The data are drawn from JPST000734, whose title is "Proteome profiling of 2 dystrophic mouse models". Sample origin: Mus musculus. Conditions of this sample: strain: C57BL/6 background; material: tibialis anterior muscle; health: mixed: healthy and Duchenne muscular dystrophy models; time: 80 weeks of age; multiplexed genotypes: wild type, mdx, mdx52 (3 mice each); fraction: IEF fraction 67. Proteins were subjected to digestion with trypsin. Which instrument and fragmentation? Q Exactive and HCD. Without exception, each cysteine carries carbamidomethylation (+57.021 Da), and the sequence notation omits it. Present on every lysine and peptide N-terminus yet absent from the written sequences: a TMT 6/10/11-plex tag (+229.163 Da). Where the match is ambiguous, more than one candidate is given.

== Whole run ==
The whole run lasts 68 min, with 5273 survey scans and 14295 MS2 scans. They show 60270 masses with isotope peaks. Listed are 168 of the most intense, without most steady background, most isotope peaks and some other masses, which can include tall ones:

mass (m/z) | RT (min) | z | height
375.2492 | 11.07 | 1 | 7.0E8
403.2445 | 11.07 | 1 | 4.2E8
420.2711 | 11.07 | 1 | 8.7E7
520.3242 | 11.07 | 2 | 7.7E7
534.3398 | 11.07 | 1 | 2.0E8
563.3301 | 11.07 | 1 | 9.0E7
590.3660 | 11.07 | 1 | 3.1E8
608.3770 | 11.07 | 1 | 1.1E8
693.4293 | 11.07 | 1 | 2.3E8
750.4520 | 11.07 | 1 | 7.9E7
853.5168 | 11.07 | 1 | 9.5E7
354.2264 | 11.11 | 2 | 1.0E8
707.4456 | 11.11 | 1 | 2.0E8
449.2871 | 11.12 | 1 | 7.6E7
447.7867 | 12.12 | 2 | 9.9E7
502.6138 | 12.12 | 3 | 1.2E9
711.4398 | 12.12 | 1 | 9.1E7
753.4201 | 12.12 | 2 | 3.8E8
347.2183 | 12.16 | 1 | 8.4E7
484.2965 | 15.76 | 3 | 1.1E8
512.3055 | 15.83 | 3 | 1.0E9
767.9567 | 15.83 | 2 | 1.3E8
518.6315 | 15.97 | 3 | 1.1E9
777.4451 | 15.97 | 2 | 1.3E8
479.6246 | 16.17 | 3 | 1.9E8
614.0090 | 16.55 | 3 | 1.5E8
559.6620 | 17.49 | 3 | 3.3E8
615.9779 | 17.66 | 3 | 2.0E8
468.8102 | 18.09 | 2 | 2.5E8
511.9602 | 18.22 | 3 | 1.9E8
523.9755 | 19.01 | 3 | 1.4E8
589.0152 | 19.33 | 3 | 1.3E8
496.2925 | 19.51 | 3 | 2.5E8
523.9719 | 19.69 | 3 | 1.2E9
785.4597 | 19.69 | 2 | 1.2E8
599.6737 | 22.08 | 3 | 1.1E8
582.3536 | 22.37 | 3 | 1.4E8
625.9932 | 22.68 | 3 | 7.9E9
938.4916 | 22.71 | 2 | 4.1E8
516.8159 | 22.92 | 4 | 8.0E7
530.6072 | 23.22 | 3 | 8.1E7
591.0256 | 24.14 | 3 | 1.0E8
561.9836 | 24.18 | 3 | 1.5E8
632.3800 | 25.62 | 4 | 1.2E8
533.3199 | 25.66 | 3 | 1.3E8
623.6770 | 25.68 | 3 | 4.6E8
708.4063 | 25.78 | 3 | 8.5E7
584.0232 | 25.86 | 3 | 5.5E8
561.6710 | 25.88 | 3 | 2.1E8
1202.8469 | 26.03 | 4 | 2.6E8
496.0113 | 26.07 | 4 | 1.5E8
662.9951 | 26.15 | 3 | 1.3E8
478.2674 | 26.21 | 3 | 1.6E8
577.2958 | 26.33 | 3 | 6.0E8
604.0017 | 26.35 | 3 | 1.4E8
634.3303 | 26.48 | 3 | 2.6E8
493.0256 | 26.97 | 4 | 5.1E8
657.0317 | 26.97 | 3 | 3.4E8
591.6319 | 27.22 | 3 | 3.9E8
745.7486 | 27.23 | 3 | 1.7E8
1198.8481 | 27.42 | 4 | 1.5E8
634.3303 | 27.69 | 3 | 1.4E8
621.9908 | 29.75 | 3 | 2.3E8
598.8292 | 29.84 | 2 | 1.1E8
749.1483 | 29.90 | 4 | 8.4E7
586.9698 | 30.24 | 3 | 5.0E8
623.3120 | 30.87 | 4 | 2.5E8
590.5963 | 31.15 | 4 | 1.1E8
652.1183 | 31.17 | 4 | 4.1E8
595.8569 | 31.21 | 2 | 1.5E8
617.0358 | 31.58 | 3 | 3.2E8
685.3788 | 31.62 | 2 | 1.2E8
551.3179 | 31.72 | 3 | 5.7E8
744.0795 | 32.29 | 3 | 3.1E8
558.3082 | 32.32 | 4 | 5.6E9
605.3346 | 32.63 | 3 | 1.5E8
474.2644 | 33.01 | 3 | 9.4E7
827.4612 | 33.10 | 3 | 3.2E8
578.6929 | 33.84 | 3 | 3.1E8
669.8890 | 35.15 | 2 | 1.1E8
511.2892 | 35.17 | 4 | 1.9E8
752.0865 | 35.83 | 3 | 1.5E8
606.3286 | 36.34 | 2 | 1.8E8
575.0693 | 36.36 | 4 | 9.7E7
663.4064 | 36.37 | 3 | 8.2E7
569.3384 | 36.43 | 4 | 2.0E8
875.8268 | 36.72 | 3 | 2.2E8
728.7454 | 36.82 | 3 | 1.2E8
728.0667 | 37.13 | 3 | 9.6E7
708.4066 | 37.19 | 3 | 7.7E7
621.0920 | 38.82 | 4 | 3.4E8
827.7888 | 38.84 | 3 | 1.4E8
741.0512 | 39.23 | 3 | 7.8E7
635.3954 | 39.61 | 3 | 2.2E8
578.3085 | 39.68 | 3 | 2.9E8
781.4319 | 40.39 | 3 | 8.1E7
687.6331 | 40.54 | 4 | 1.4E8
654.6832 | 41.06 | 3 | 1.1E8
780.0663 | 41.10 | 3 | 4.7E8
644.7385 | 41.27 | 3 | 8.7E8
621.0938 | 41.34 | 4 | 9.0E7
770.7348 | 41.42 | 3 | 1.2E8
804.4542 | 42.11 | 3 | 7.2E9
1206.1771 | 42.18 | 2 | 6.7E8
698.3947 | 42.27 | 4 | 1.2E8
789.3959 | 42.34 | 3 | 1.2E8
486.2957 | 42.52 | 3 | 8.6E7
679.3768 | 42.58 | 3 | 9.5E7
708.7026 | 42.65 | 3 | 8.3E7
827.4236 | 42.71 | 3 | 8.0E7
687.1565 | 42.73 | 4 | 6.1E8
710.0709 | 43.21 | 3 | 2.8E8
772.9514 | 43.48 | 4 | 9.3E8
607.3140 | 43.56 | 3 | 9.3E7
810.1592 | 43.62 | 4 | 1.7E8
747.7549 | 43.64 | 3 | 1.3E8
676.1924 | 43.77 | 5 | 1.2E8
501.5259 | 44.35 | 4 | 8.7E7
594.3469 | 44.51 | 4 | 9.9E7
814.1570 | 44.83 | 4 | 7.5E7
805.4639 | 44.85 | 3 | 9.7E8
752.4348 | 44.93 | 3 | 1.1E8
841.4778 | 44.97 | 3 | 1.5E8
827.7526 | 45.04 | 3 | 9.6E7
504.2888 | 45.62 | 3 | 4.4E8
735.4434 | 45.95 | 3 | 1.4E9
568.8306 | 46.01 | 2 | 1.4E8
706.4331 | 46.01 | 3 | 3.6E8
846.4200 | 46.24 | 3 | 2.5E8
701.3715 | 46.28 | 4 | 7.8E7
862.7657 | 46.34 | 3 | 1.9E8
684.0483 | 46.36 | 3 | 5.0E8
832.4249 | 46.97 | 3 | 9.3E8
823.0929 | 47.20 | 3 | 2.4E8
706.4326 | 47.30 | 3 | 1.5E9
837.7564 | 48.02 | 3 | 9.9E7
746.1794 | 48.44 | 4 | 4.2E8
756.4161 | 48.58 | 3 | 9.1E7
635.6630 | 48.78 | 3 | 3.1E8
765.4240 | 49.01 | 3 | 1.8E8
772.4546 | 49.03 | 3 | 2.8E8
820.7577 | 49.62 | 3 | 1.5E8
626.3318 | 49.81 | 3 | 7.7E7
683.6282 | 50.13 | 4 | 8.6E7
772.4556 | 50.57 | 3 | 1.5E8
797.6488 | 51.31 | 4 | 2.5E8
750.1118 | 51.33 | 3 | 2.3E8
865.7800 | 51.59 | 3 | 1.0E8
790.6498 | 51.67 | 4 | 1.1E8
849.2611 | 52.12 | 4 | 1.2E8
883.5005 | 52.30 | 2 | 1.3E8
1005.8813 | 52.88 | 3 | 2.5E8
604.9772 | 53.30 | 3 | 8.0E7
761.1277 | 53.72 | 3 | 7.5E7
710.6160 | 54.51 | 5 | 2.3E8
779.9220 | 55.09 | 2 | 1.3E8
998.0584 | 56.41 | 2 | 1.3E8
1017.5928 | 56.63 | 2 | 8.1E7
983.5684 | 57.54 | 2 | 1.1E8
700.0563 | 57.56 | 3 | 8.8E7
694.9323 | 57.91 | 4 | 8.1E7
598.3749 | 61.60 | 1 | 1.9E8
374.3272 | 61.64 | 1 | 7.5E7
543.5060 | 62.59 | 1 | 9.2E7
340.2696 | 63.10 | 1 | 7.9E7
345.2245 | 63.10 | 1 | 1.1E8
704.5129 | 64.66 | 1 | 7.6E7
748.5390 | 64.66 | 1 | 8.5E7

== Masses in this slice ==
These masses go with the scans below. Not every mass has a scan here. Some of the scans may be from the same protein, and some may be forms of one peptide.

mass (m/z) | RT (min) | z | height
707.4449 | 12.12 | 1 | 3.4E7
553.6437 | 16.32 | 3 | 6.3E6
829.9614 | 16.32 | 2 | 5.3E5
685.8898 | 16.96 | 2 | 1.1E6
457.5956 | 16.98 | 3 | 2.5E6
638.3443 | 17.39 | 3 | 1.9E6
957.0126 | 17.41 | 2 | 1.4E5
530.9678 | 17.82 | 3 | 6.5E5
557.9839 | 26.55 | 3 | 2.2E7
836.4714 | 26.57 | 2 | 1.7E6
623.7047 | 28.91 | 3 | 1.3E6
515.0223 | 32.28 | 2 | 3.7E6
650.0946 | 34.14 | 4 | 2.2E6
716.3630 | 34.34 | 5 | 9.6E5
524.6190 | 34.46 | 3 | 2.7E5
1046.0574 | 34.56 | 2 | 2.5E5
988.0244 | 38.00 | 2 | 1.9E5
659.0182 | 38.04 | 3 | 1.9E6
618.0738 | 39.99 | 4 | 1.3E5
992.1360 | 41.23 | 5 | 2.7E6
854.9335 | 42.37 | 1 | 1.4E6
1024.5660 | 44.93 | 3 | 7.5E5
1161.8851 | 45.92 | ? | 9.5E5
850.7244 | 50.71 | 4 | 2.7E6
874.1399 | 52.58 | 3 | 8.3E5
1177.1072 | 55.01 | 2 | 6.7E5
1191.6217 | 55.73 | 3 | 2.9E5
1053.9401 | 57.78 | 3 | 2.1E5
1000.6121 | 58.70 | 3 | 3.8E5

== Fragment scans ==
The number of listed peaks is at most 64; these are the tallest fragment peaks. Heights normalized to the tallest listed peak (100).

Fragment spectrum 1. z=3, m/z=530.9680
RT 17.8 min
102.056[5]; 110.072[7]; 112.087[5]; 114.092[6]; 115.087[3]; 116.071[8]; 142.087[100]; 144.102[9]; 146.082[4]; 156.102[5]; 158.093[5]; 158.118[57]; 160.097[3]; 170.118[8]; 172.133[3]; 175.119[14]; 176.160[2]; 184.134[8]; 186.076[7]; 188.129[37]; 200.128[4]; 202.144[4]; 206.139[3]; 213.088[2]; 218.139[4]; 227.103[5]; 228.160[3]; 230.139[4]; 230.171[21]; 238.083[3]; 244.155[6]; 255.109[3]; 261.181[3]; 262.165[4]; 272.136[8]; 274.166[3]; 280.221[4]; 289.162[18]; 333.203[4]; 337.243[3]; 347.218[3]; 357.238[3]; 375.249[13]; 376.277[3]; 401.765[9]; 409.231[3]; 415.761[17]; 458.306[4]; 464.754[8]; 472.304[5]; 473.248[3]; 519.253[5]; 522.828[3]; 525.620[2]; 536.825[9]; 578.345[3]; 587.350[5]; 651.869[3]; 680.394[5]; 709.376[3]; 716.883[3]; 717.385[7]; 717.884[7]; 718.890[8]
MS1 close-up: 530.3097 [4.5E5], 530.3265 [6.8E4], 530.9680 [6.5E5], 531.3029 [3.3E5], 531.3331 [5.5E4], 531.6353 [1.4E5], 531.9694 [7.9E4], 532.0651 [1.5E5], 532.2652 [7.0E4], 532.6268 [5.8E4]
Fragment annotation:
y1 +R	175.119
y2 +N	289.162
y4 +TE	519.253
b3++ +KNE	415.761
b4++ +L	472.304
b5++ +E	536.825
b6++ +T	587.350
b7++ +E	651.869
y1-NH3	158.093
y2-NH3	272.136
b6-H2O++	578.345
imm. E	102.056
imm. R-NH3	112.087
cleaved tag	230.171
Call: KNELETENR
ID confidence: high
From: Protein Hook homolog 3 (Hook3, Q8BUK6)

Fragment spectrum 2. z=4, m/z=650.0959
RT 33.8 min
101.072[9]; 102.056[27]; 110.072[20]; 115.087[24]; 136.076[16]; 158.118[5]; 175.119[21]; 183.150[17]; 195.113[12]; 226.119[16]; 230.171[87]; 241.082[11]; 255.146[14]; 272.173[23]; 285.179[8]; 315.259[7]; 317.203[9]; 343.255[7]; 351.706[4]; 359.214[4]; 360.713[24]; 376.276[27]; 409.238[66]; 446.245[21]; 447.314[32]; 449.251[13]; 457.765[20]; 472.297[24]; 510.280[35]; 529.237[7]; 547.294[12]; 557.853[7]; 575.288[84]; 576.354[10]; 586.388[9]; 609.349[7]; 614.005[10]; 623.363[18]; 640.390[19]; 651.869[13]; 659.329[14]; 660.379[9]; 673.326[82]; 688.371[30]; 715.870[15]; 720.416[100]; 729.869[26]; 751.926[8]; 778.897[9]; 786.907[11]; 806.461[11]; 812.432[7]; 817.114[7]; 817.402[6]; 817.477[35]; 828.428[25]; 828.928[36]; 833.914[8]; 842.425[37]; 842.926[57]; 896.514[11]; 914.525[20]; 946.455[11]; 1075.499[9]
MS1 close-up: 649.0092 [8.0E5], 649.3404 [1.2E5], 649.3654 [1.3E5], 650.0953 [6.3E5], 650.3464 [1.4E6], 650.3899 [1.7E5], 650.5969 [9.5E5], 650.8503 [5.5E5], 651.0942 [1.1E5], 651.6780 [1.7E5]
Fragment annotation:
y1 +R	175.119
y2 +P	272.173
y4 +TH	510.280
y5 +I	623.363
y6 +P	720.416
y6++	360.713
y7 +P	817.477
y8 +P	914.525
y8++	457.765
b1 +S	317.203
b2 +E	446.245
b3 +E	575.288
b4 +I	688.371
b6 +EE	946.455
b7 +E	1075.499
b9++ +NR	673.326
b10++ +I	729.869
b12++ +PQ	842.425
y2-NH3	255.146
y6-H2O++	351.706
y8-H2O	896.514
y8-NH3++	449.251
b12-NH3++	833.914
a3	547.294
a4	660.379
internal-PP	195.113
internal-PQ	226.119
internal-EENR	529.237
imm. Q	101.072
imm. E	102.056
imm. H	110.072
cleaved tag	230.171
b12++ iso1	842.926
Call: SEEIEEENRIPQPPPITHPR
ID confidence: high
From: RILP-like protein 1 (Rilpl1, Q9JJC6)

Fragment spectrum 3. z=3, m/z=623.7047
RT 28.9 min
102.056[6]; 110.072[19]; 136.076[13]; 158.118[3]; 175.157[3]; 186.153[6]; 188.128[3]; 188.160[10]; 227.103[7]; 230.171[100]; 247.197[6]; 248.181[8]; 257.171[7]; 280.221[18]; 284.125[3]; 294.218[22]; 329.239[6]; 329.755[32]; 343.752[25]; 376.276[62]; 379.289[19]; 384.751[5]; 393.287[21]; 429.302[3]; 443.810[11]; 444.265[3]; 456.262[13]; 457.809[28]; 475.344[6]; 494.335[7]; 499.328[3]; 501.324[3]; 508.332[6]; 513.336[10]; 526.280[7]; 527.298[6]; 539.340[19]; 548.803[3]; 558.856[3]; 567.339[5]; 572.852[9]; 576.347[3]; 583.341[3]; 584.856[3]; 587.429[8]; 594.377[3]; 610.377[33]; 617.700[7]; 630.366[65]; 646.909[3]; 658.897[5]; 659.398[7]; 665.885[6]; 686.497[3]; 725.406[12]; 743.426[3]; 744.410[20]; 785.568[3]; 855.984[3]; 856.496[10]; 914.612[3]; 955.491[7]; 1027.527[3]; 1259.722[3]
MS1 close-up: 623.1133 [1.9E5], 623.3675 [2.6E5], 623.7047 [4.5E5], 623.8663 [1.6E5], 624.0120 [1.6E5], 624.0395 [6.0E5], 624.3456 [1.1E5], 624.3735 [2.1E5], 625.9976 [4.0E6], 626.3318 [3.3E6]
Fragment annotation:
y1 +K	376.276
y2 +Y	539.340
y3 +A	610.377
y4 +D	725.406
y6 +TE	955.491
b1 +K	587.429
b1++	294.218
b2 +V	686.497
b2++	343.752
b3 +V	785.568
b3++	393.287
b4 +E	914.612
b4++	457.809
b5++ +T	508.332
b6++ +E	572.852
b7 +D	1259.722
b7++	630.366
b8++ +A	665.885
b5-H2O++	499.328
prec-H2O+++	617.700
imm. E	102.056
imm. Y	136.076
cleaved tag	230.171
Call: KVVETEDAYK
ID confidence: high
From: Ras-related protein Rab-35 (Rab35, Q6PHN9)

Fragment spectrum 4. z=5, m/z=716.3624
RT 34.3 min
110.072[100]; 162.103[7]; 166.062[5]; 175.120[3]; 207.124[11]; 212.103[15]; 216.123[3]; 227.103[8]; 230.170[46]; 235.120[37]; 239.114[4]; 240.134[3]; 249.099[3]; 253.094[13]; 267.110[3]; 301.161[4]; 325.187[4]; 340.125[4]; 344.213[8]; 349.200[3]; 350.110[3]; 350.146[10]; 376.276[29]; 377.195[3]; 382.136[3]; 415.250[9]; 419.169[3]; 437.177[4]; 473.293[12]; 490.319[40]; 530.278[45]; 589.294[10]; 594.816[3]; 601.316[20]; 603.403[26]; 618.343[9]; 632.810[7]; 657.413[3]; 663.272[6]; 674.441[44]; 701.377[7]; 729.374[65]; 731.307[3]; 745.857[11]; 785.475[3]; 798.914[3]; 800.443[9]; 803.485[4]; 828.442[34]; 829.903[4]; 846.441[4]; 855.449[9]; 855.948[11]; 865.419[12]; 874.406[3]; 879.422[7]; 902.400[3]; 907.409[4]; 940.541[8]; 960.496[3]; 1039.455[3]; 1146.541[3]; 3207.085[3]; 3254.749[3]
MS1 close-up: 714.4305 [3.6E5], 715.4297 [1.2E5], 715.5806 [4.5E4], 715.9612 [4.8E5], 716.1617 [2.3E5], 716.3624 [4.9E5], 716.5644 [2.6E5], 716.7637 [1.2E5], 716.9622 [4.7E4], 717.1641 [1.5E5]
Fragment annotation:
y1 +K	376.276
y2 +N	490.319
y3 +L	603.403
y4 +A	674.441
y5 +E	803.485
y6 +H	940.541
y13++	855.449
b1 +N	344.213
b2 +A	415.250
b3 +D	530.278
b4 +A	601.316
b5 +Q	729.374
b6 +V	828.442
b9++ +PHD	589.294
b10++ +S	632.810
b12++ +PE	745.857
b14++ +PA	829.903
b15++ +A	865.419
b23+++	879.422
y2-NH3	473.293
y4-NH3	657.413
y5-H2O	785.475
y13-H2O++	846.441
a5	701.377
a6	800.443
internal-PH-CO	207.124
internal-PN	212.103
internal-PE	227.103
internal-PH	235.120
internal-HE-CO	239.114
internal-PAA	240.134
internal-HE-H2O	249.099
internal-HD	253.094
internal-HE	267.110
internal-QVP	325.187
internal-HDS	340.125
internal-PHD	350.146
internal-PAAH	377.195
internal-DHE	382.136
internal-PHDS	437.177
internal-PHDSPE	663.272
imm. H	110.072
cleaved tag	230.170
y13++ iso1	855.948
Call: NADAQVPHDSPEPAAHPNLCGIDHEALNK selected as M+2
ID confidence: high
From: Putative ribosome-binding factor A, mitochondrial (Rbfa, Q6P3B9)

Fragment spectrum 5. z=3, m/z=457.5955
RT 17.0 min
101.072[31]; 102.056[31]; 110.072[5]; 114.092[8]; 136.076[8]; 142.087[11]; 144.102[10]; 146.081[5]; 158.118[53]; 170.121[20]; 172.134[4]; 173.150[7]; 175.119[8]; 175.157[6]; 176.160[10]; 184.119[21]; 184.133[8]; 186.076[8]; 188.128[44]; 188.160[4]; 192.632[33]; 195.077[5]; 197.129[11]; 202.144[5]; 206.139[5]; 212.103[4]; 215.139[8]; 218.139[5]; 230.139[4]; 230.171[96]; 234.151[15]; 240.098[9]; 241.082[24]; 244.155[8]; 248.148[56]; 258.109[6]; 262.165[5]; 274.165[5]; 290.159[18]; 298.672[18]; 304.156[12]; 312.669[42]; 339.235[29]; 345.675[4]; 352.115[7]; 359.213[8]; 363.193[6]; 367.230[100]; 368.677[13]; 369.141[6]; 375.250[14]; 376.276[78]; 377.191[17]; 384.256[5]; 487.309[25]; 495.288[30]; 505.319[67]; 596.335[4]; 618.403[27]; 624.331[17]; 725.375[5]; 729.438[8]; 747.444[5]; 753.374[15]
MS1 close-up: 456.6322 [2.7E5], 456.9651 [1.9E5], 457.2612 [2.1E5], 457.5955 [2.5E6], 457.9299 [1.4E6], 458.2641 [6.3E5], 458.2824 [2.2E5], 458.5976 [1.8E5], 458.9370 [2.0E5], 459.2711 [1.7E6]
Fragment annotation:
y1 +K	376.276
y2 +E	505.319
y3 +L	618.403
y4 +E	747.444
b1 +H	367.230
b1++	184.119
b2 +Q	495.288
b2++	248.148
b3 +E	624.331
b3++	312.669
b4 +E	753.374
b4++	377.191
y2-H2O	487.309
y2-H2O++	244.155
y4-H2O	729.438
b3-NH3++	304.156
b4-NH3++	368.677
a1	339.235
a3	596.335
a4	725.375
internal-QE-H2O	240.098
internal-QE	258.109
imm. Q	101.072
imm. E	102.056
imm. H	110.072
cleaved tag	230.171
Call: HQEELEK
ID confidence: high
From: Sodium channel protein type 4 subunit alpha (Scn4a, Q9ER60)

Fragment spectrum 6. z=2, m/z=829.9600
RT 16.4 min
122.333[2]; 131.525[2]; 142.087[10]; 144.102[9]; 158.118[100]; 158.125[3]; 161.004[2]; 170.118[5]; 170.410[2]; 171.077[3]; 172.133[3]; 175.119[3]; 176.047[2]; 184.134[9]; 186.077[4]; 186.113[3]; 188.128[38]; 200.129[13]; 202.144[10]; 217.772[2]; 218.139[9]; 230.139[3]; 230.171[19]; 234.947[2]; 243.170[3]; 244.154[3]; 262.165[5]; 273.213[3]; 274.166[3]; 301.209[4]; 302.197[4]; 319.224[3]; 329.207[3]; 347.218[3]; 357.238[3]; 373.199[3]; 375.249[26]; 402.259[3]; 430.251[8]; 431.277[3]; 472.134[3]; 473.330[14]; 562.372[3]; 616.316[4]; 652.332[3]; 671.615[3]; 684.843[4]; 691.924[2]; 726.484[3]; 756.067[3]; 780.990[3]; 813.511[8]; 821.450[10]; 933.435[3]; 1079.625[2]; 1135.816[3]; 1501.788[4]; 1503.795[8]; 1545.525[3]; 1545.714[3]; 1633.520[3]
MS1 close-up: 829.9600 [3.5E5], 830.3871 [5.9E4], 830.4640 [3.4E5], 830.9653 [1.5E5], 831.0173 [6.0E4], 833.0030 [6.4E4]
Fragment annotation:
y2 +PK	473.330
y4 +PR	726.484
y5 +S	813.511
b1 +A	301.209
b2 +E	430.251
b4 +GE	616.316
b7 +TES	933.435
a1	273.213
a2	402.259
prec-NH3++	821.450
cleaved tag	230.171
Call: AEGETESPRPK
ID confidence: fairly high
From: Insulin-induced gene 2 protein (Insig2, Q91WG1)

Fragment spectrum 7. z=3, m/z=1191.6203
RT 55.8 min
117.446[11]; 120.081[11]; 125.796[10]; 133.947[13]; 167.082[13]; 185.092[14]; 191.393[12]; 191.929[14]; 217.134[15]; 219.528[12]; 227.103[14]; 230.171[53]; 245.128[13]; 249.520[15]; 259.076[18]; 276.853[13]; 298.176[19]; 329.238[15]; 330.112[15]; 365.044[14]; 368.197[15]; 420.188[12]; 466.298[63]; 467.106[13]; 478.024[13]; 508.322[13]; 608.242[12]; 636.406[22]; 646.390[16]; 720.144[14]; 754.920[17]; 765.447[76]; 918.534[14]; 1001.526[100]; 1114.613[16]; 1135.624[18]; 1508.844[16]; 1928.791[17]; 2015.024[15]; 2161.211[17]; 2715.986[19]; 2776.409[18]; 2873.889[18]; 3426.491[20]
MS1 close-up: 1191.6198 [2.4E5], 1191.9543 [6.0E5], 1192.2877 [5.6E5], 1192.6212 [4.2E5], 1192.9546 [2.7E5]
Fragment annotation:
y6	646.390
y9 +PEE	1001.526
y10 +L	1114.613
y14	1508.844
y14++	754.920
b1 +V	329.238
b2 +H	466.298
b4 +GL	636.406
b5 +E	765.447
internal-PSL	298.176
imm. F	120.081
cleaved tag	230.171
Call: VHGLEPCTPSPFPTM(+15.99)APPPSLLPEESLLSAR
ID confidence: fairly high
From: Carbohydrate-responsive element-binding protein (Mlxipl, Q99MZ3)

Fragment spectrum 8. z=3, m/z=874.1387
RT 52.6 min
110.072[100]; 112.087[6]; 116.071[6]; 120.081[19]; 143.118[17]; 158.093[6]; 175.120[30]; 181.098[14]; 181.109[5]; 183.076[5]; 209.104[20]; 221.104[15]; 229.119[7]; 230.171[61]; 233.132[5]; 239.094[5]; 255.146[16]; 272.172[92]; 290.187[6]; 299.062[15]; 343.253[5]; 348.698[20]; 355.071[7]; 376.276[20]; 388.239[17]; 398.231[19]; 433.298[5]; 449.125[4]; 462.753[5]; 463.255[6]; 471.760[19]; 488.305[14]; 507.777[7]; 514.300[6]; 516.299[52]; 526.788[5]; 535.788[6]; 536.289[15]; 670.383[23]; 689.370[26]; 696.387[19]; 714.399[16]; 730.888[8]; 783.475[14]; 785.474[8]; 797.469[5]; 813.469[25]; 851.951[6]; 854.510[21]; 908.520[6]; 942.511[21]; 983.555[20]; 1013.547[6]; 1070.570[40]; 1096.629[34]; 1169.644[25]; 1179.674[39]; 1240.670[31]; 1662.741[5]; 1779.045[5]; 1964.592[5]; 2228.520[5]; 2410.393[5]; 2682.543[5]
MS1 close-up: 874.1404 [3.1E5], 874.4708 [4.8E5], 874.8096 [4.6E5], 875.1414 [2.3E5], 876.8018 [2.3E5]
Fragment annotation:
y1 +R	175.120
y2 +P	272.172
y4 +LE	514.300
y6 +GV	670.383
y7 +L	783.475
y8 +A	854.510
y9 +E	983.555
y10 +I	1096.629
b2 +GT	388.239
b3 +Q	516.299
b5 +PT	714.399
b6 +V	813.469
b7 +E	942.511
b8 +A	1013.547
b9 +G	1070.570
b10 +V	1169.644
b11 +A	1240.670
b12++ +H	689.370
y1-NH3	158.093
y2-NH3	255.146
y11-CH4SO	1179.674
b5-H2O	696.387
a3	488.305
a6	785.474
internal-AH-CO	181.109
internal-AH	209.104
internal-VE	229.119
imm. H	110.072
imm. R-NH3	112.087
cleaved tag	230.171
Call: GTQPTVEAGVAHM(+15.99)IEALGVLEPR
ID confidence: high
From: DENN domain-containing protein 4B (Dennd4b, Q3U1Y4)

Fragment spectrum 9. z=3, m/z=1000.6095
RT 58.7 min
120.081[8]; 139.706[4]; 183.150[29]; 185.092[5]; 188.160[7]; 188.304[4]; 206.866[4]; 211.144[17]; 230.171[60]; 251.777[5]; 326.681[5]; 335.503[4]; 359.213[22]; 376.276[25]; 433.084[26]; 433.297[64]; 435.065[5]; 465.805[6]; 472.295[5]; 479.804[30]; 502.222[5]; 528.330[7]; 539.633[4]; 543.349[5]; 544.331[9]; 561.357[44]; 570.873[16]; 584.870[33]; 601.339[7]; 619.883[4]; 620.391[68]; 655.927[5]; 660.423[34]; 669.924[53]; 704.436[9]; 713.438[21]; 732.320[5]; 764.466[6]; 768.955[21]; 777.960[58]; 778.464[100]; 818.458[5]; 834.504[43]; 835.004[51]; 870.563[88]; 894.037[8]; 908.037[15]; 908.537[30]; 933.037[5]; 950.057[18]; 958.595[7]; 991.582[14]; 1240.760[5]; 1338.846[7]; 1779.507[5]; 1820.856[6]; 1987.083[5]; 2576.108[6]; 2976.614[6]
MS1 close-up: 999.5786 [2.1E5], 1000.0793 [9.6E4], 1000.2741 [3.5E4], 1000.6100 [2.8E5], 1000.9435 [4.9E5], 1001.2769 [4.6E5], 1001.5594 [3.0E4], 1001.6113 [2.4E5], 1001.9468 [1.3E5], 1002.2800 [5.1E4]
Fragment annotation:
y1 +K	376.276
y2 +G	433.297
y3 +Q	561.357
y4 +V	660.423
y6 +PI	870.563
b1 +E	359.213
b2 +I	472.295
b3 +E	601.339
b4 +K	958.595
b4++	479.804
b5++ +P	528.330
b6++ +I	584.870
b7++ +A	620.391
b8 +V	1338.846
b8++	669.924
b9++ +S	713.438
b10++ +E	777.960
b11++ +L	834.504
b12++ +F	908.037
y3-H2O	543.349
y3-NH3	544.331
b9-H2O++	704.436
b10-H2O++	768.955
b13-NH3++	950.057
internal-PI-CO	183.150
internal-PI	211.144
imm. F	120.081
cleaved tag	230.171
b10++ iso1	778.464
b11++ iso1	835.004
b12++ iso1	908.537
Call: EIEKPIAVSELFTTLPIVQGK
ID confidence: high
From: Ribonuclease P protein subunit p30 (Rpp30, O88796)

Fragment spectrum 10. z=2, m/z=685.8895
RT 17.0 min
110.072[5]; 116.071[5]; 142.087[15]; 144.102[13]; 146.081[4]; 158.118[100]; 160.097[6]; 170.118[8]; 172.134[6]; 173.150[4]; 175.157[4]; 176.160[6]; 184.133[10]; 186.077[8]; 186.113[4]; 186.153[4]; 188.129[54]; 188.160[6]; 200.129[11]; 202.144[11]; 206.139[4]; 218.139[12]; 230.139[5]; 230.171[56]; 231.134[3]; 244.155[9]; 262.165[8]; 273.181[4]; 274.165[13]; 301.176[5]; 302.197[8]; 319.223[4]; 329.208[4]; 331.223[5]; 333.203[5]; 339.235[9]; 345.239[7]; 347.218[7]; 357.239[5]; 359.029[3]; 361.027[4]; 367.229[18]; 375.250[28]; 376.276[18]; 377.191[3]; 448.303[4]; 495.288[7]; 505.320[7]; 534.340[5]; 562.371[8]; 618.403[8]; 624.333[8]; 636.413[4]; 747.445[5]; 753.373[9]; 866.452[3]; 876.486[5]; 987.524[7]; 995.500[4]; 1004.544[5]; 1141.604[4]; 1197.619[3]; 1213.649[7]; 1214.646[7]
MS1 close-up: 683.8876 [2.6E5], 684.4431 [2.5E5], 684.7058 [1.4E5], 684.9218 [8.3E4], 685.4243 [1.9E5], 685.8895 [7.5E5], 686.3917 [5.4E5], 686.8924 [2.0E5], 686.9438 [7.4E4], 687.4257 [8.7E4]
Same neutral mass as scan 5, at another charge and at about the same time. The peaks in common include that scan's b2, b3, b4, b4++, y1, y2, y3 and y4.
Fragment annotation:
y1 +K	376.276
y2 +E	505.320
y3 +L	618.403
y4 +E	747.445
y5 +E	876.486
y6 +Q	1004.544
b1 +H	367.229
b2 +Q	495.288
b3 +E	624.333
b4 +E	753.373
b4++	377.191
b5 +L	866.452
b6 +E	995.500
y6-NH3	987.524
a1	339.235
imm. H	110.072
cleaved tag	230.171
Call: HQEELEK
ID confidence: high
From: Sodium channel protein type 4 subunit alpha (Scn4a, Q9ER60)

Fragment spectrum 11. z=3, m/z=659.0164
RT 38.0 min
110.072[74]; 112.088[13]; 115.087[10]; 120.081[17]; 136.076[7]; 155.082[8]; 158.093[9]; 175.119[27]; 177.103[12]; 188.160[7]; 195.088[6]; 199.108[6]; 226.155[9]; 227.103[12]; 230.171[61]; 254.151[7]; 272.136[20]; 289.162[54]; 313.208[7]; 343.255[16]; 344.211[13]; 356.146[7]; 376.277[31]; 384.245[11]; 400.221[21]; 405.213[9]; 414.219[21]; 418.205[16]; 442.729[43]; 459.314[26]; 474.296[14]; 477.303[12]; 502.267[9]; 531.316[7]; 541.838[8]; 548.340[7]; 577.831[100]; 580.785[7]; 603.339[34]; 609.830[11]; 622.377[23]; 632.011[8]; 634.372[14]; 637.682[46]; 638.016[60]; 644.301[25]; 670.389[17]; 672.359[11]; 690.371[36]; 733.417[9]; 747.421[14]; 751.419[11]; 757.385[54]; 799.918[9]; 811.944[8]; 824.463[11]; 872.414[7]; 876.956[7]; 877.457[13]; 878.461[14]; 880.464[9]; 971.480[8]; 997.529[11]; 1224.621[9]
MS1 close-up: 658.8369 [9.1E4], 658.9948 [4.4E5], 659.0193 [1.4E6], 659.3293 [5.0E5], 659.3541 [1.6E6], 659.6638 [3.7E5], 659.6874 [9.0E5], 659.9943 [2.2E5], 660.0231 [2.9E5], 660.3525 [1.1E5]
Fragment annotation:
y1 +R	175.119
y2 +N	289.162
y3 +E	418.205
y5 +PE	644.301
y6 +L	757.385
y7 +D	872.414
y8 +V	971.480
y11 +PGV	1224.621
y14++ +AFR	799.918
b4	751.419
b9++	609.830
y1-NH3	158.093
y2-NH3	272.136
b2-CH4SO	384.245
b3-CH4SO	531.316
prec-CH4SO+++	637.682
internal-PGV	254.151
internal-PEE	356.146
imm. R-NH3	112.088
imm. F	120.081
cleaved tag	230.171
prec-CH4SO+++ iso1	638.016
Call: M(+15.99)AFRPGVVDLPEENR
ID confidence: high
From: Double-strand-break repair protein rad21 homolog (Rad21, Q61550)

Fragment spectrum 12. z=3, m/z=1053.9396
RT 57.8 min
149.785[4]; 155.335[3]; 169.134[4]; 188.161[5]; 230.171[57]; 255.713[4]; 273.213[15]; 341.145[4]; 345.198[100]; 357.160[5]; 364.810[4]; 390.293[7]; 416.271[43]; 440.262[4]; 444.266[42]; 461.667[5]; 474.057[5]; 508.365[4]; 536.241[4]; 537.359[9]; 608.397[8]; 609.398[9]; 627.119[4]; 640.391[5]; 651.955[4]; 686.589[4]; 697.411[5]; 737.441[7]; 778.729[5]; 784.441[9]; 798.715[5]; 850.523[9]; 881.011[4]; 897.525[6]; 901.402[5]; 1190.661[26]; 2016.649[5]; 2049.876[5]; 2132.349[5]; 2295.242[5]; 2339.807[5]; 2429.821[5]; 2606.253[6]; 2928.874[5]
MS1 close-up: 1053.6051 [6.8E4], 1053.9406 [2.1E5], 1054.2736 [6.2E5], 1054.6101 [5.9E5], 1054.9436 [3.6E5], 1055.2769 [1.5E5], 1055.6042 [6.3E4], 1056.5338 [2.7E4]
Fragment annotation: -
Call: unidentified

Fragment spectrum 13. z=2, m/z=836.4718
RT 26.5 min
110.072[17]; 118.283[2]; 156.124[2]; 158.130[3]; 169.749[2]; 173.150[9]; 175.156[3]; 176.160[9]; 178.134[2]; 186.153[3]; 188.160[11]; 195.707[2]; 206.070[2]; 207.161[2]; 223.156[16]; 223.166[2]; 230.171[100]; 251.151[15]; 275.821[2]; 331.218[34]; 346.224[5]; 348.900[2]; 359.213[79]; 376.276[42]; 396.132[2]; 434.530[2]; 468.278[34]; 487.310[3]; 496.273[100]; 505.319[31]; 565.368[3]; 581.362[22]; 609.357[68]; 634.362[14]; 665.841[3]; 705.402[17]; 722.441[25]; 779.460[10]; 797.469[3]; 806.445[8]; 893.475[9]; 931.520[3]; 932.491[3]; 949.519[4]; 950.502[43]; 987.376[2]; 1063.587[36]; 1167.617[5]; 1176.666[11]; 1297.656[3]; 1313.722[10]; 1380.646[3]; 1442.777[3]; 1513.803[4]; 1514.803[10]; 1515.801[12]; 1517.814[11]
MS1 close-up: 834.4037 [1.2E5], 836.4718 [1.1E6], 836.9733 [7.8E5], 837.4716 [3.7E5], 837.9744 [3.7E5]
Fragment annotation:
y1 +K	376.276
y2 +E	505.319
y3 +E	634.362
y4 +A	705.402
y5 +T	806.445
y6 +S	893.475
y7 +G	950.502
y8 +L	1063.587
y9 +L	1176.666
y10 +H	1313.722
b1 +E	359.213
b2 +H	496.273
b3 +L	609.357
b4 +L	722.441
b5 +G	779.460
b9	1167.617
y2-H2O	487.310
y7-H2O	932.491
a1	331.218
a2	468.278
a3	581.362
internal-HL-CO	223.156
internal-HL	251.151
imm. H	110.072
cleaved tag	230.171
Call: EHLLGSTAEEK
ID confidence: high
From: Eukaryotic translation elongation factor 1 epsilon-1 (Eef1e1, Q9D1M4)

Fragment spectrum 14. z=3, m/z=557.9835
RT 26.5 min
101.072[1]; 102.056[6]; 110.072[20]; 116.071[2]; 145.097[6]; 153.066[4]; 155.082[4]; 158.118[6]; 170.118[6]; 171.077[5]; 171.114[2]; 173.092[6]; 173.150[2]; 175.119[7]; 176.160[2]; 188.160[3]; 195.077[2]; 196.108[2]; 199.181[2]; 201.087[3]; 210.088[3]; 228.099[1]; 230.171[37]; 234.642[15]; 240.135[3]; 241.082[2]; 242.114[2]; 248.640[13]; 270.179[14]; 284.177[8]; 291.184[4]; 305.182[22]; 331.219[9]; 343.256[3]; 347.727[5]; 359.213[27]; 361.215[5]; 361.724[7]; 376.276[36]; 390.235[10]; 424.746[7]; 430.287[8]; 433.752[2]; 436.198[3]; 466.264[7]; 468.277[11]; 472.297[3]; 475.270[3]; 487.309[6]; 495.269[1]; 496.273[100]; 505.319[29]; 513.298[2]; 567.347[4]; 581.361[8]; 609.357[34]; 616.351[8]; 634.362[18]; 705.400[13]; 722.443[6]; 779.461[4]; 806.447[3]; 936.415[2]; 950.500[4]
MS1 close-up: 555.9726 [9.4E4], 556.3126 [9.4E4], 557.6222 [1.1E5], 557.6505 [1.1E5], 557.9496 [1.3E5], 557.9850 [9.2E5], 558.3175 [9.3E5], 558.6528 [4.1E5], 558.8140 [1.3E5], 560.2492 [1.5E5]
The same neutral mass as scan 13, in a different charge state and at about the same time. Recurring here: scan 13's b4, b5, y1, y2, y3, y4, y5 and y7.
Fragment annotation:
y1 +K	376.276
y2 +E	505.319
y3 +E	634.362
y4 +A	705.400
y5 +T	806.447
y7 +GS	950.500
b1 +E	359.213
b2 +H	496.273
b2++	248.640
b3 +L	609.357
b3++	305.182
b4 +L	722.443
b4++	361.724
b5 +G	779.461
b5++	390.235
b6++ +S	433.752
y2-H2O	487.309
y3-H2O	616.351
b6-H2O++	424.746
b7-H2O++	475.270
a1	331.219
a2	468.277
a3	581.361
internal-TA-CO	145.097
internal-TA-H2O	155.082
internal-LG	171.114
internal-TA	173.092
internal-AE	201.087
imm. E	102.056
imm. H	110.072
cleaved tag	230.171
Call: EHLLGSTAEEK
ID confidence: high
From: Eukaryotic translation elongation factor 1 epsilon-1 (Eef1e1, Q9D1M4)

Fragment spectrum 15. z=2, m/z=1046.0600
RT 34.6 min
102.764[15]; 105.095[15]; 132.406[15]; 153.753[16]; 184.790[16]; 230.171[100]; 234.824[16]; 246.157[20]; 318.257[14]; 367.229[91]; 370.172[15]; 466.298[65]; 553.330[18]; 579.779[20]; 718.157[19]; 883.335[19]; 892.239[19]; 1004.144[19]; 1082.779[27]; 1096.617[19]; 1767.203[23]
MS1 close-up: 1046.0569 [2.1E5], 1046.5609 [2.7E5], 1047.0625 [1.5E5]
Fragment annotation:
y2 +AR	246.157
b1 +H	367.229
b2 +V	466.298
b3 +S	553.330
cleaved tag	230.171
Call: HVSPAGAAVGVPLSEDEAR
ID confidence: low
From: Bifunctional purine biosynthesis protein ATIC (Atic, Q9CWJ9), if the peptide is right

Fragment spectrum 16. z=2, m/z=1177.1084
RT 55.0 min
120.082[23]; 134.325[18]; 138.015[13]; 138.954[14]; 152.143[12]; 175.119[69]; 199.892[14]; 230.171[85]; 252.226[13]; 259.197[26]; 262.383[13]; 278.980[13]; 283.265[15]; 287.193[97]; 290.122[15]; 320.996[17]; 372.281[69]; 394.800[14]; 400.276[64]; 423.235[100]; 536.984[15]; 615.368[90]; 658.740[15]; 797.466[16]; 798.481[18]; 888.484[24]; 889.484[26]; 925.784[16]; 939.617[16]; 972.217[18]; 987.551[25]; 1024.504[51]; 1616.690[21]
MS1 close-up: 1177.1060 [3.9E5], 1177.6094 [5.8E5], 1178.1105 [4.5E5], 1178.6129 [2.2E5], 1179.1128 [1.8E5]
Fragment annotation:
y1 +R	175.119
y3 +TF	423.235
y10	1024.504
b1 +G	287.193
b2 +I	400.276
b4 +TN	615.368
b6 +LC	888.484
b7 +V	987.551
a1	259.197
a2	372.281
imm. F	120.082
cleaved tag	230.171
b6 iso1	889.484
Call: GITNLCVIGGDGSLTGADTFR
ID confidence: fairly high
From: ATP-dependent 6-phosphofructokinase, muscle type (Pfkm, P47857)

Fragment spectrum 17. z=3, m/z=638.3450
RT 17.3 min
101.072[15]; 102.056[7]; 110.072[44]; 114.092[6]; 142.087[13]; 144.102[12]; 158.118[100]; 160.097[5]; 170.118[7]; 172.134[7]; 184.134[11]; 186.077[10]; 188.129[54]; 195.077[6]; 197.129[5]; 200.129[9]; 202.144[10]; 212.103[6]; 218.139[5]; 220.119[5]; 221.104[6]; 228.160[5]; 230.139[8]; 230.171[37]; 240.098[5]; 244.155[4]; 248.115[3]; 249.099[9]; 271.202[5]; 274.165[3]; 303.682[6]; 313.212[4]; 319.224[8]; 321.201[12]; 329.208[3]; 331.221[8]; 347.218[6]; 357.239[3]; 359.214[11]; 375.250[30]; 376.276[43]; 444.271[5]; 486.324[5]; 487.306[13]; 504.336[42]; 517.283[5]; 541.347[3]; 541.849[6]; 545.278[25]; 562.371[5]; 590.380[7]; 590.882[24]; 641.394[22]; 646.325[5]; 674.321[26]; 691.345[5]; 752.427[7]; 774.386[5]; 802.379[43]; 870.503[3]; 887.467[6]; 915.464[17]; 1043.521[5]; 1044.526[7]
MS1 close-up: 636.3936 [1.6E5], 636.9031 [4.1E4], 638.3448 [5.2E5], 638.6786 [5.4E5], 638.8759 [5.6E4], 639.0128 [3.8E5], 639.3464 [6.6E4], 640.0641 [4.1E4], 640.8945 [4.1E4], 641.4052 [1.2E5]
Fragment annotation:
y1 +K	376.276
y2 +Q	504.336
y3 +H	641.394
y3++	321.201
y5 +TQ	870.503
b1 +E	359.214
b3 +GE	545.278
b4 +E	674.321
b5 +Q	802.379
b6 +L	915.464
b7 +Q	1043.521
y2-H2O	486.324
y2-NH3	487.306
y2-NH3++	244.155
y4-NH3	752.427
a1	331.221
a3	517.283
a4	646.325
a5	774.386
a6	887.467
imm. Q	101.072
imm. E	102.056
imm. H	110.072
cleaved tag	230.171
b7 iso1	1044.526
Call: EGEEQLQTQHQK
ID confidence: high
From: DNA-directed RNA polymerase II subunit RPB2 (Polr2b, Q8CFI7)

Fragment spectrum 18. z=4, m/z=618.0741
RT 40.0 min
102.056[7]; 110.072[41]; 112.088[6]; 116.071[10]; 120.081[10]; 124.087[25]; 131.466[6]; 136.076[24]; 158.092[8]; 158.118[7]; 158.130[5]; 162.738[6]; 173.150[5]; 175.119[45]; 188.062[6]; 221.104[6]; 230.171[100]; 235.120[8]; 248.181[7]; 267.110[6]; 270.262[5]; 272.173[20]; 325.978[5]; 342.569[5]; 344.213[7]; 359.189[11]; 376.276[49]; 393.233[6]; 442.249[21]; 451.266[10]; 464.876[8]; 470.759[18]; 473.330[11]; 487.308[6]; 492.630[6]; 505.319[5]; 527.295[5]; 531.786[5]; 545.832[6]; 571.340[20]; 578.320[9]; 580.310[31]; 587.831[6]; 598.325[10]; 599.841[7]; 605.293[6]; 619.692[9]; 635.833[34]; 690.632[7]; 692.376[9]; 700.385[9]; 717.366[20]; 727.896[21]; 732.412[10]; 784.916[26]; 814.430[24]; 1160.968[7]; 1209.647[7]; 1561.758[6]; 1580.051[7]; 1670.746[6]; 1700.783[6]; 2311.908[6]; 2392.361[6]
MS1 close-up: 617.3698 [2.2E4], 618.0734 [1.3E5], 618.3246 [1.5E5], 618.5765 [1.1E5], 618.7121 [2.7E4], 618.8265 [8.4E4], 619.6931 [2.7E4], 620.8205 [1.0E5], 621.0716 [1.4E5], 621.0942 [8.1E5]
Fragment annotation:
y1 +R	175.119
y3 +LY	451.266
y4 +E	580.310
y5 +H	717.366
y5++	359.189
y6 +P	814.430
b1 +N	344.213
b3 +LN	571.340
b4 +E	700.385
b8++	578.320
b9++ +D	635.833
b10++ +I	692.376
b11++ +A	727.896
b12++ +N	784.916
y1-NH3	158.092
internal-PH	235.120
internal-HE	267.110
imm. E	102.056
imm. H	110.072
imm. R-NH3	112.088
imm. Y	136.076
cleaved tag	230.171
Call: NLNEQ(+0.98)GLRDIANSPHELYR
ID confidence: fairly high
From: Collagen alpha-2(VI) chain (Col6a2, Q02788)

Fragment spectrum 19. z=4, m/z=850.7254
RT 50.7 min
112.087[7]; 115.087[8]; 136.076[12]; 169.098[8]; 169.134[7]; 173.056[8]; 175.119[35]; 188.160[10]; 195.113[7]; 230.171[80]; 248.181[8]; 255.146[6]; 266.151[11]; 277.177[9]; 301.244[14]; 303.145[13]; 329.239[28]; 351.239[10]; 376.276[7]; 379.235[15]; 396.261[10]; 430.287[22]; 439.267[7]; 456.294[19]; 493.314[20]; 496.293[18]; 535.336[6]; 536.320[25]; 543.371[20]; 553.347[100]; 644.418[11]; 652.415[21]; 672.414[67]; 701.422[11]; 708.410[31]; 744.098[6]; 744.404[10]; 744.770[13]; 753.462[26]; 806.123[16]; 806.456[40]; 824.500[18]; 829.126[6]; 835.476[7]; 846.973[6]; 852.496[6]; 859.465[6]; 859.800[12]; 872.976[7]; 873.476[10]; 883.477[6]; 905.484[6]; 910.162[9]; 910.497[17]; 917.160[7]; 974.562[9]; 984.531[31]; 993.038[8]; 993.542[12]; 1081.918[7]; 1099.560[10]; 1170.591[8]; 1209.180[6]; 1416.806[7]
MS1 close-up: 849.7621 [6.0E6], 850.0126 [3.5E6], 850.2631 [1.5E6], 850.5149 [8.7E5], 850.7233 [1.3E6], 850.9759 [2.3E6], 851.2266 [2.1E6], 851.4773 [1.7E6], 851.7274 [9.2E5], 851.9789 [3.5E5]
Fragment annotation:
y1 +R	175.119
y4 +PAI	456.294
y5 +P	553.347
y5++	277.177
y6 +V	652.415
y7 +T	753.462
y8 +A	824.500
y9 +C	984.531
y10 +D	1099.560
y11 +A	1170.591
y16++	993.038
y22+++	910.162
b1 +V	329.239
b2 +T	430.287
b3 +L	543.371
b4 +E	672.414
b5 +Y	835.476
b6++ +R	496.293
b10++	708.410
b15+++	744.098
b17+++ +AD	806.123
b18+++ +C	859.465
y4-NH3	439.267
y5-NH3	536.320
a1	301.244
a4	644.418
internal-PA	169.098
internal-PP	195.113
internal-PPA	266.151
internal-PPAI	379.235
imm. R-NH3	112.087
imm. Y	136.076
cleaved tag	230.171
b17+++ iso1	806.456
b18+++ iso1	859.800
y22+++ iso1	910.497
y16++ iso1	993.542
Call: VTLEYRPVIDKTLNEADCATVPPAIR
ID confidence: high
From: Succinate dehydrogenase [ubiquinone] flavoprotein subunit, mitochondrial (Sdha, Q8K2B3)

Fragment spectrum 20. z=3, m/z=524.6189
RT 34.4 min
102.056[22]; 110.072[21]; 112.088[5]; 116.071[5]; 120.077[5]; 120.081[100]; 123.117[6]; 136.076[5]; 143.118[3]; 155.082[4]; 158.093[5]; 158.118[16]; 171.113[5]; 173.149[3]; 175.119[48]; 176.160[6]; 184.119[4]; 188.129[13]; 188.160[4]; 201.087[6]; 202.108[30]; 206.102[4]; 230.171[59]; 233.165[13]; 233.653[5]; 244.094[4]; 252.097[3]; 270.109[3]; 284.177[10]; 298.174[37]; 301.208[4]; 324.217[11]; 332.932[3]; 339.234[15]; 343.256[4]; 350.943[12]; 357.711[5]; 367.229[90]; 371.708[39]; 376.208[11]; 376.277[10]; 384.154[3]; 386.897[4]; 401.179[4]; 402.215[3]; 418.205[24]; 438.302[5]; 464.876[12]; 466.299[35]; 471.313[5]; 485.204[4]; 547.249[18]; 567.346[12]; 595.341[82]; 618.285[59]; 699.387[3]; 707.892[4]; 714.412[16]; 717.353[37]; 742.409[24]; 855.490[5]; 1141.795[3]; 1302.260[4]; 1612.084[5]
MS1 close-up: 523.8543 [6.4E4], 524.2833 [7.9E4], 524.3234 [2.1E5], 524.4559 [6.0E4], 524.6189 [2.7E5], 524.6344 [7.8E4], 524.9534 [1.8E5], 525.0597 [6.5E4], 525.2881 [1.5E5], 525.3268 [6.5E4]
Fragment annotation:
y1 +R	175.119
y3 +NE	418.205
y4 +E	547.249
y5 +A	618.285
y6 +V	717.353
b1 +H	367.229
b1++	184.119
b2 +V	466.299
b2++	233.653
b3 +E	595.341
b3++	298.174
b4 +F	742.409
b4++	371.708
b5 +L	855.490
y1-NH3	158.093
y3-NH3	401.179
a1	339.234
a2	438.302
a3	567.346
a4	714.412
internal-VA-CO	143.118
internal-VA	171.113
internal-AE	201.087
internal-EN	244.094
imm. E	102.056
imm. H	110.072
imm. R-NH3	112.088
imm. F	120.081
cleaved tag	230.171
Call: HVEFLVAENER
ID confidence: high
From: Nuclear receptor-binding factor 2 (Nrbf2, Q8VCQ3)

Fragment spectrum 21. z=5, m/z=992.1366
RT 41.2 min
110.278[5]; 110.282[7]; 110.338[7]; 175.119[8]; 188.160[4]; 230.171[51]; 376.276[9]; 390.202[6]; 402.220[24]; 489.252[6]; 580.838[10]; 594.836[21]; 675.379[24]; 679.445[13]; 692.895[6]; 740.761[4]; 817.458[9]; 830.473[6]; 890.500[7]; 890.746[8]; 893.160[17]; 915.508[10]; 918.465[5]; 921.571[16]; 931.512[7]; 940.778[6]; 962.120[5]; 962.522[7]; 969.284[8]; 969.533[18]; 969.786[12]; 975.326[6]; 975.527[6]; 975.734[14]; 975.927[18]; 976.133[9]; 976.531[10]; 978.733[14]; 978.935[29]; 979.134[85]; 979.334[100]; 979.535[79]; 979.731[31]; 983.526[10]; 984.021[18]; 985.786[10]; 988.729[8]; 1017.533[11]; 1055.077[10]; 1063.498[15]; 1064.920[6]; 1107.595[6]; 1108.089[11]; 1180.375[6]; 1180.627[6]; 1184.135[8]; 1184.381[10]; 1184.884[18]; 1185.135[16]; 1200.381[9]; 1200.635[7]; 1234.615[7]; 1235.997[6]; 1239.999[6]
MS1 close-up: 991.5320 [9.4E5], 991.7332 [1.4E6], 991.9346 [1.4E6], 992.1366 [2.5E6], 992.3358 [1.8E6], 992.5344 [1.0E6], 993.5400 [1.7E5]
Fragment annotation:
y1 +R	175.119
y6	675.379
y8 +QD	918.465
y9 +V	1017.533
b2 +GD	402.220
b3 +S	489.252
b8++	594.836
b10++ +PV	692.895
b14++	931.512
b19+++	893.160
prec-CH4SO^5	978.733
cleaved tag	230.171
prec-CH4SO^5 iso1	978.935
prec-CH4SO^5 iso2	979.134
prec-CH4SO^5 iso3	979.334
Call: GDSPASSKPVSINYKTEIDKPSQM(+15.99)QVTDVQDNSISVR selected as M+3
ID confidence: medium
Alternatives: GDSPASSKPVSINYKTEIDKP(+15.99)SQMQVTDVQDNSISVR selected as M+3 [very low]
Same sequence; the site is what is uncertain.
From: Fibronectin (Fn1, P11276)

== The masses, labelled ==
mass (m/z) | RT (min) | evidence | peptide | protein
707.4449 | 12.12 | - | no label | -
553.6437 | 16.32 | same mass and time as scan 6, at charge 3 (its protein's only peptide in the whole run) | AEGETESPRPK | Insig2 (rests on one peptide)
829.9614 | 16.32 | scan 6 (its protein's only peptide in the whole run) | AEGETESPRPK | Insig2 (rests on one peptide)
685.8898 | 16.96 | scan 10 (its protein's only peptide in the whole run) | HQEELEK | Scn4a (rests on one peptide)
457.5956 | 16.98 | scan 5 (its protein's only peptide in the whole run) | HQEELEK | Scn4a (rests on one peptide)
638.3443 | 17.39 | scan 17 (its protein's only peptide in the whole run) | EGEEQLQTQHQK | Polr2b (rests on one peptide)
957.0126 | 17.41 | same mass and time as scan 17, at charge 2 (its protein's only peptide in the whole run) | EGEEQLQTQHQK | Polr2b (rests on one peptide)
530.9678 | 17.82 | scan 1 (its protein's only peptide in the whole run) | KNELETENR | Hook3 (rests on one peptide)
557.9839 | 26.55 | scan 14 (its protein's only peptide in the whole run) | EHLLGSTAEEK | Eef1e1 (rests on one peptide)
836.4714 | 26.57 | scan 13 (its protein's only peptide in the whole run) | EHLLGSTAEEK | Eef1e1 (rests on one peptide)
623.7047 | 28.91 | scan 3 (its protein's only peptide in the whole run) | KVVETEDAYK | Rab35 (rests on one peptide)
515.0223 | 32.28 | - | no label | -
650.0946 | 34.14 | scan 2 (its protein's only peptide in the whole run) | SEEIEEENRIPQPPPITHPR | Rilpl1 (rests on one peptide)
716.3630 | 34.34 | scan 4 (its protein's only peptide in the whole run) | NADAQVPHDSPEPAAHPNLCGIDHEALNK selected as M+2 | Rbfa (rests on one peptide)
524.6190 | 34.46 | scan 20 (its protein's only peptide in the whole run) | HVEFLVAENER | Nrbf2 (rests on one peptide)
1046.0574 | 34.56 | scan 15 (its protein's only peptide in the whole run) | HVSPAGAAVGVPLSEDEAR (uncertain) | Atic, if the peptide is right (rests on one peptide)
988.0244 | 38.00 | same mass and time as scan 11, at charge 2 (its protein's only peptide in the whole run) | M(+15.99)AFRPGVVDLPEENR | Rad21 (rests on one peptide)
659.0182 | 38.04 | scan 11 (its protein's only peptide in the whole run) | M(+15.99)AFRPGVVDLPEENR | Rad21 (rests on one peptide)
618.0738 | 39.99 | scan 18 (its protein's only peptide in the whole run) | NLNEQ(+0.98)GLRDIANSPHELYR | Col6a2 (rests on one peptide)
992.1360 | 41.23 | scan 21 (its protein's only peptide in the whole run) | GDSPASSKPVSINYKTEIDKPSQM(+15.99)QVTDVQDNSISVR selected as M+3 (site uncertain) | Fn1 (rests on one peptide)
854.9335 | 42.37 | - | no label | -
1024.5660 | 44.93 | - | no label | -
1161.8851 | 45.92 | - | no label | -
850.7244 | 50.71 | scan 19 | VTLEYRPVIDKTLNEADCATVPPAIR | Sdha
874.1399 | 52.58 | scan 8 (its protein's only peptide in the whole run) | GTQPTVEAGVAHM(+15.99)IEALGVLEPR | Dennd4b (rests on one peptide)
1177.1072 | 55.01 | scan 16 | GITNLCVIGGDGSLTGADTFR | Pfkm
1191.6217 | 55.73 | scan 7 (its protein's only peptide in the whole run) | VHGLEPCTPSPFPTM(+15.99)APPPSLLPEESLLSAR | Mlxipl (rests on one peptide)
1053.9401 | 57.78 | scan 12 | no label | -
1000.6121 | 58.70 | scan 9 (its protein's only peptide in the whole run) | EIEKPIAVSELFTTLPIVQGK | Rpp30 (rests on one peptide)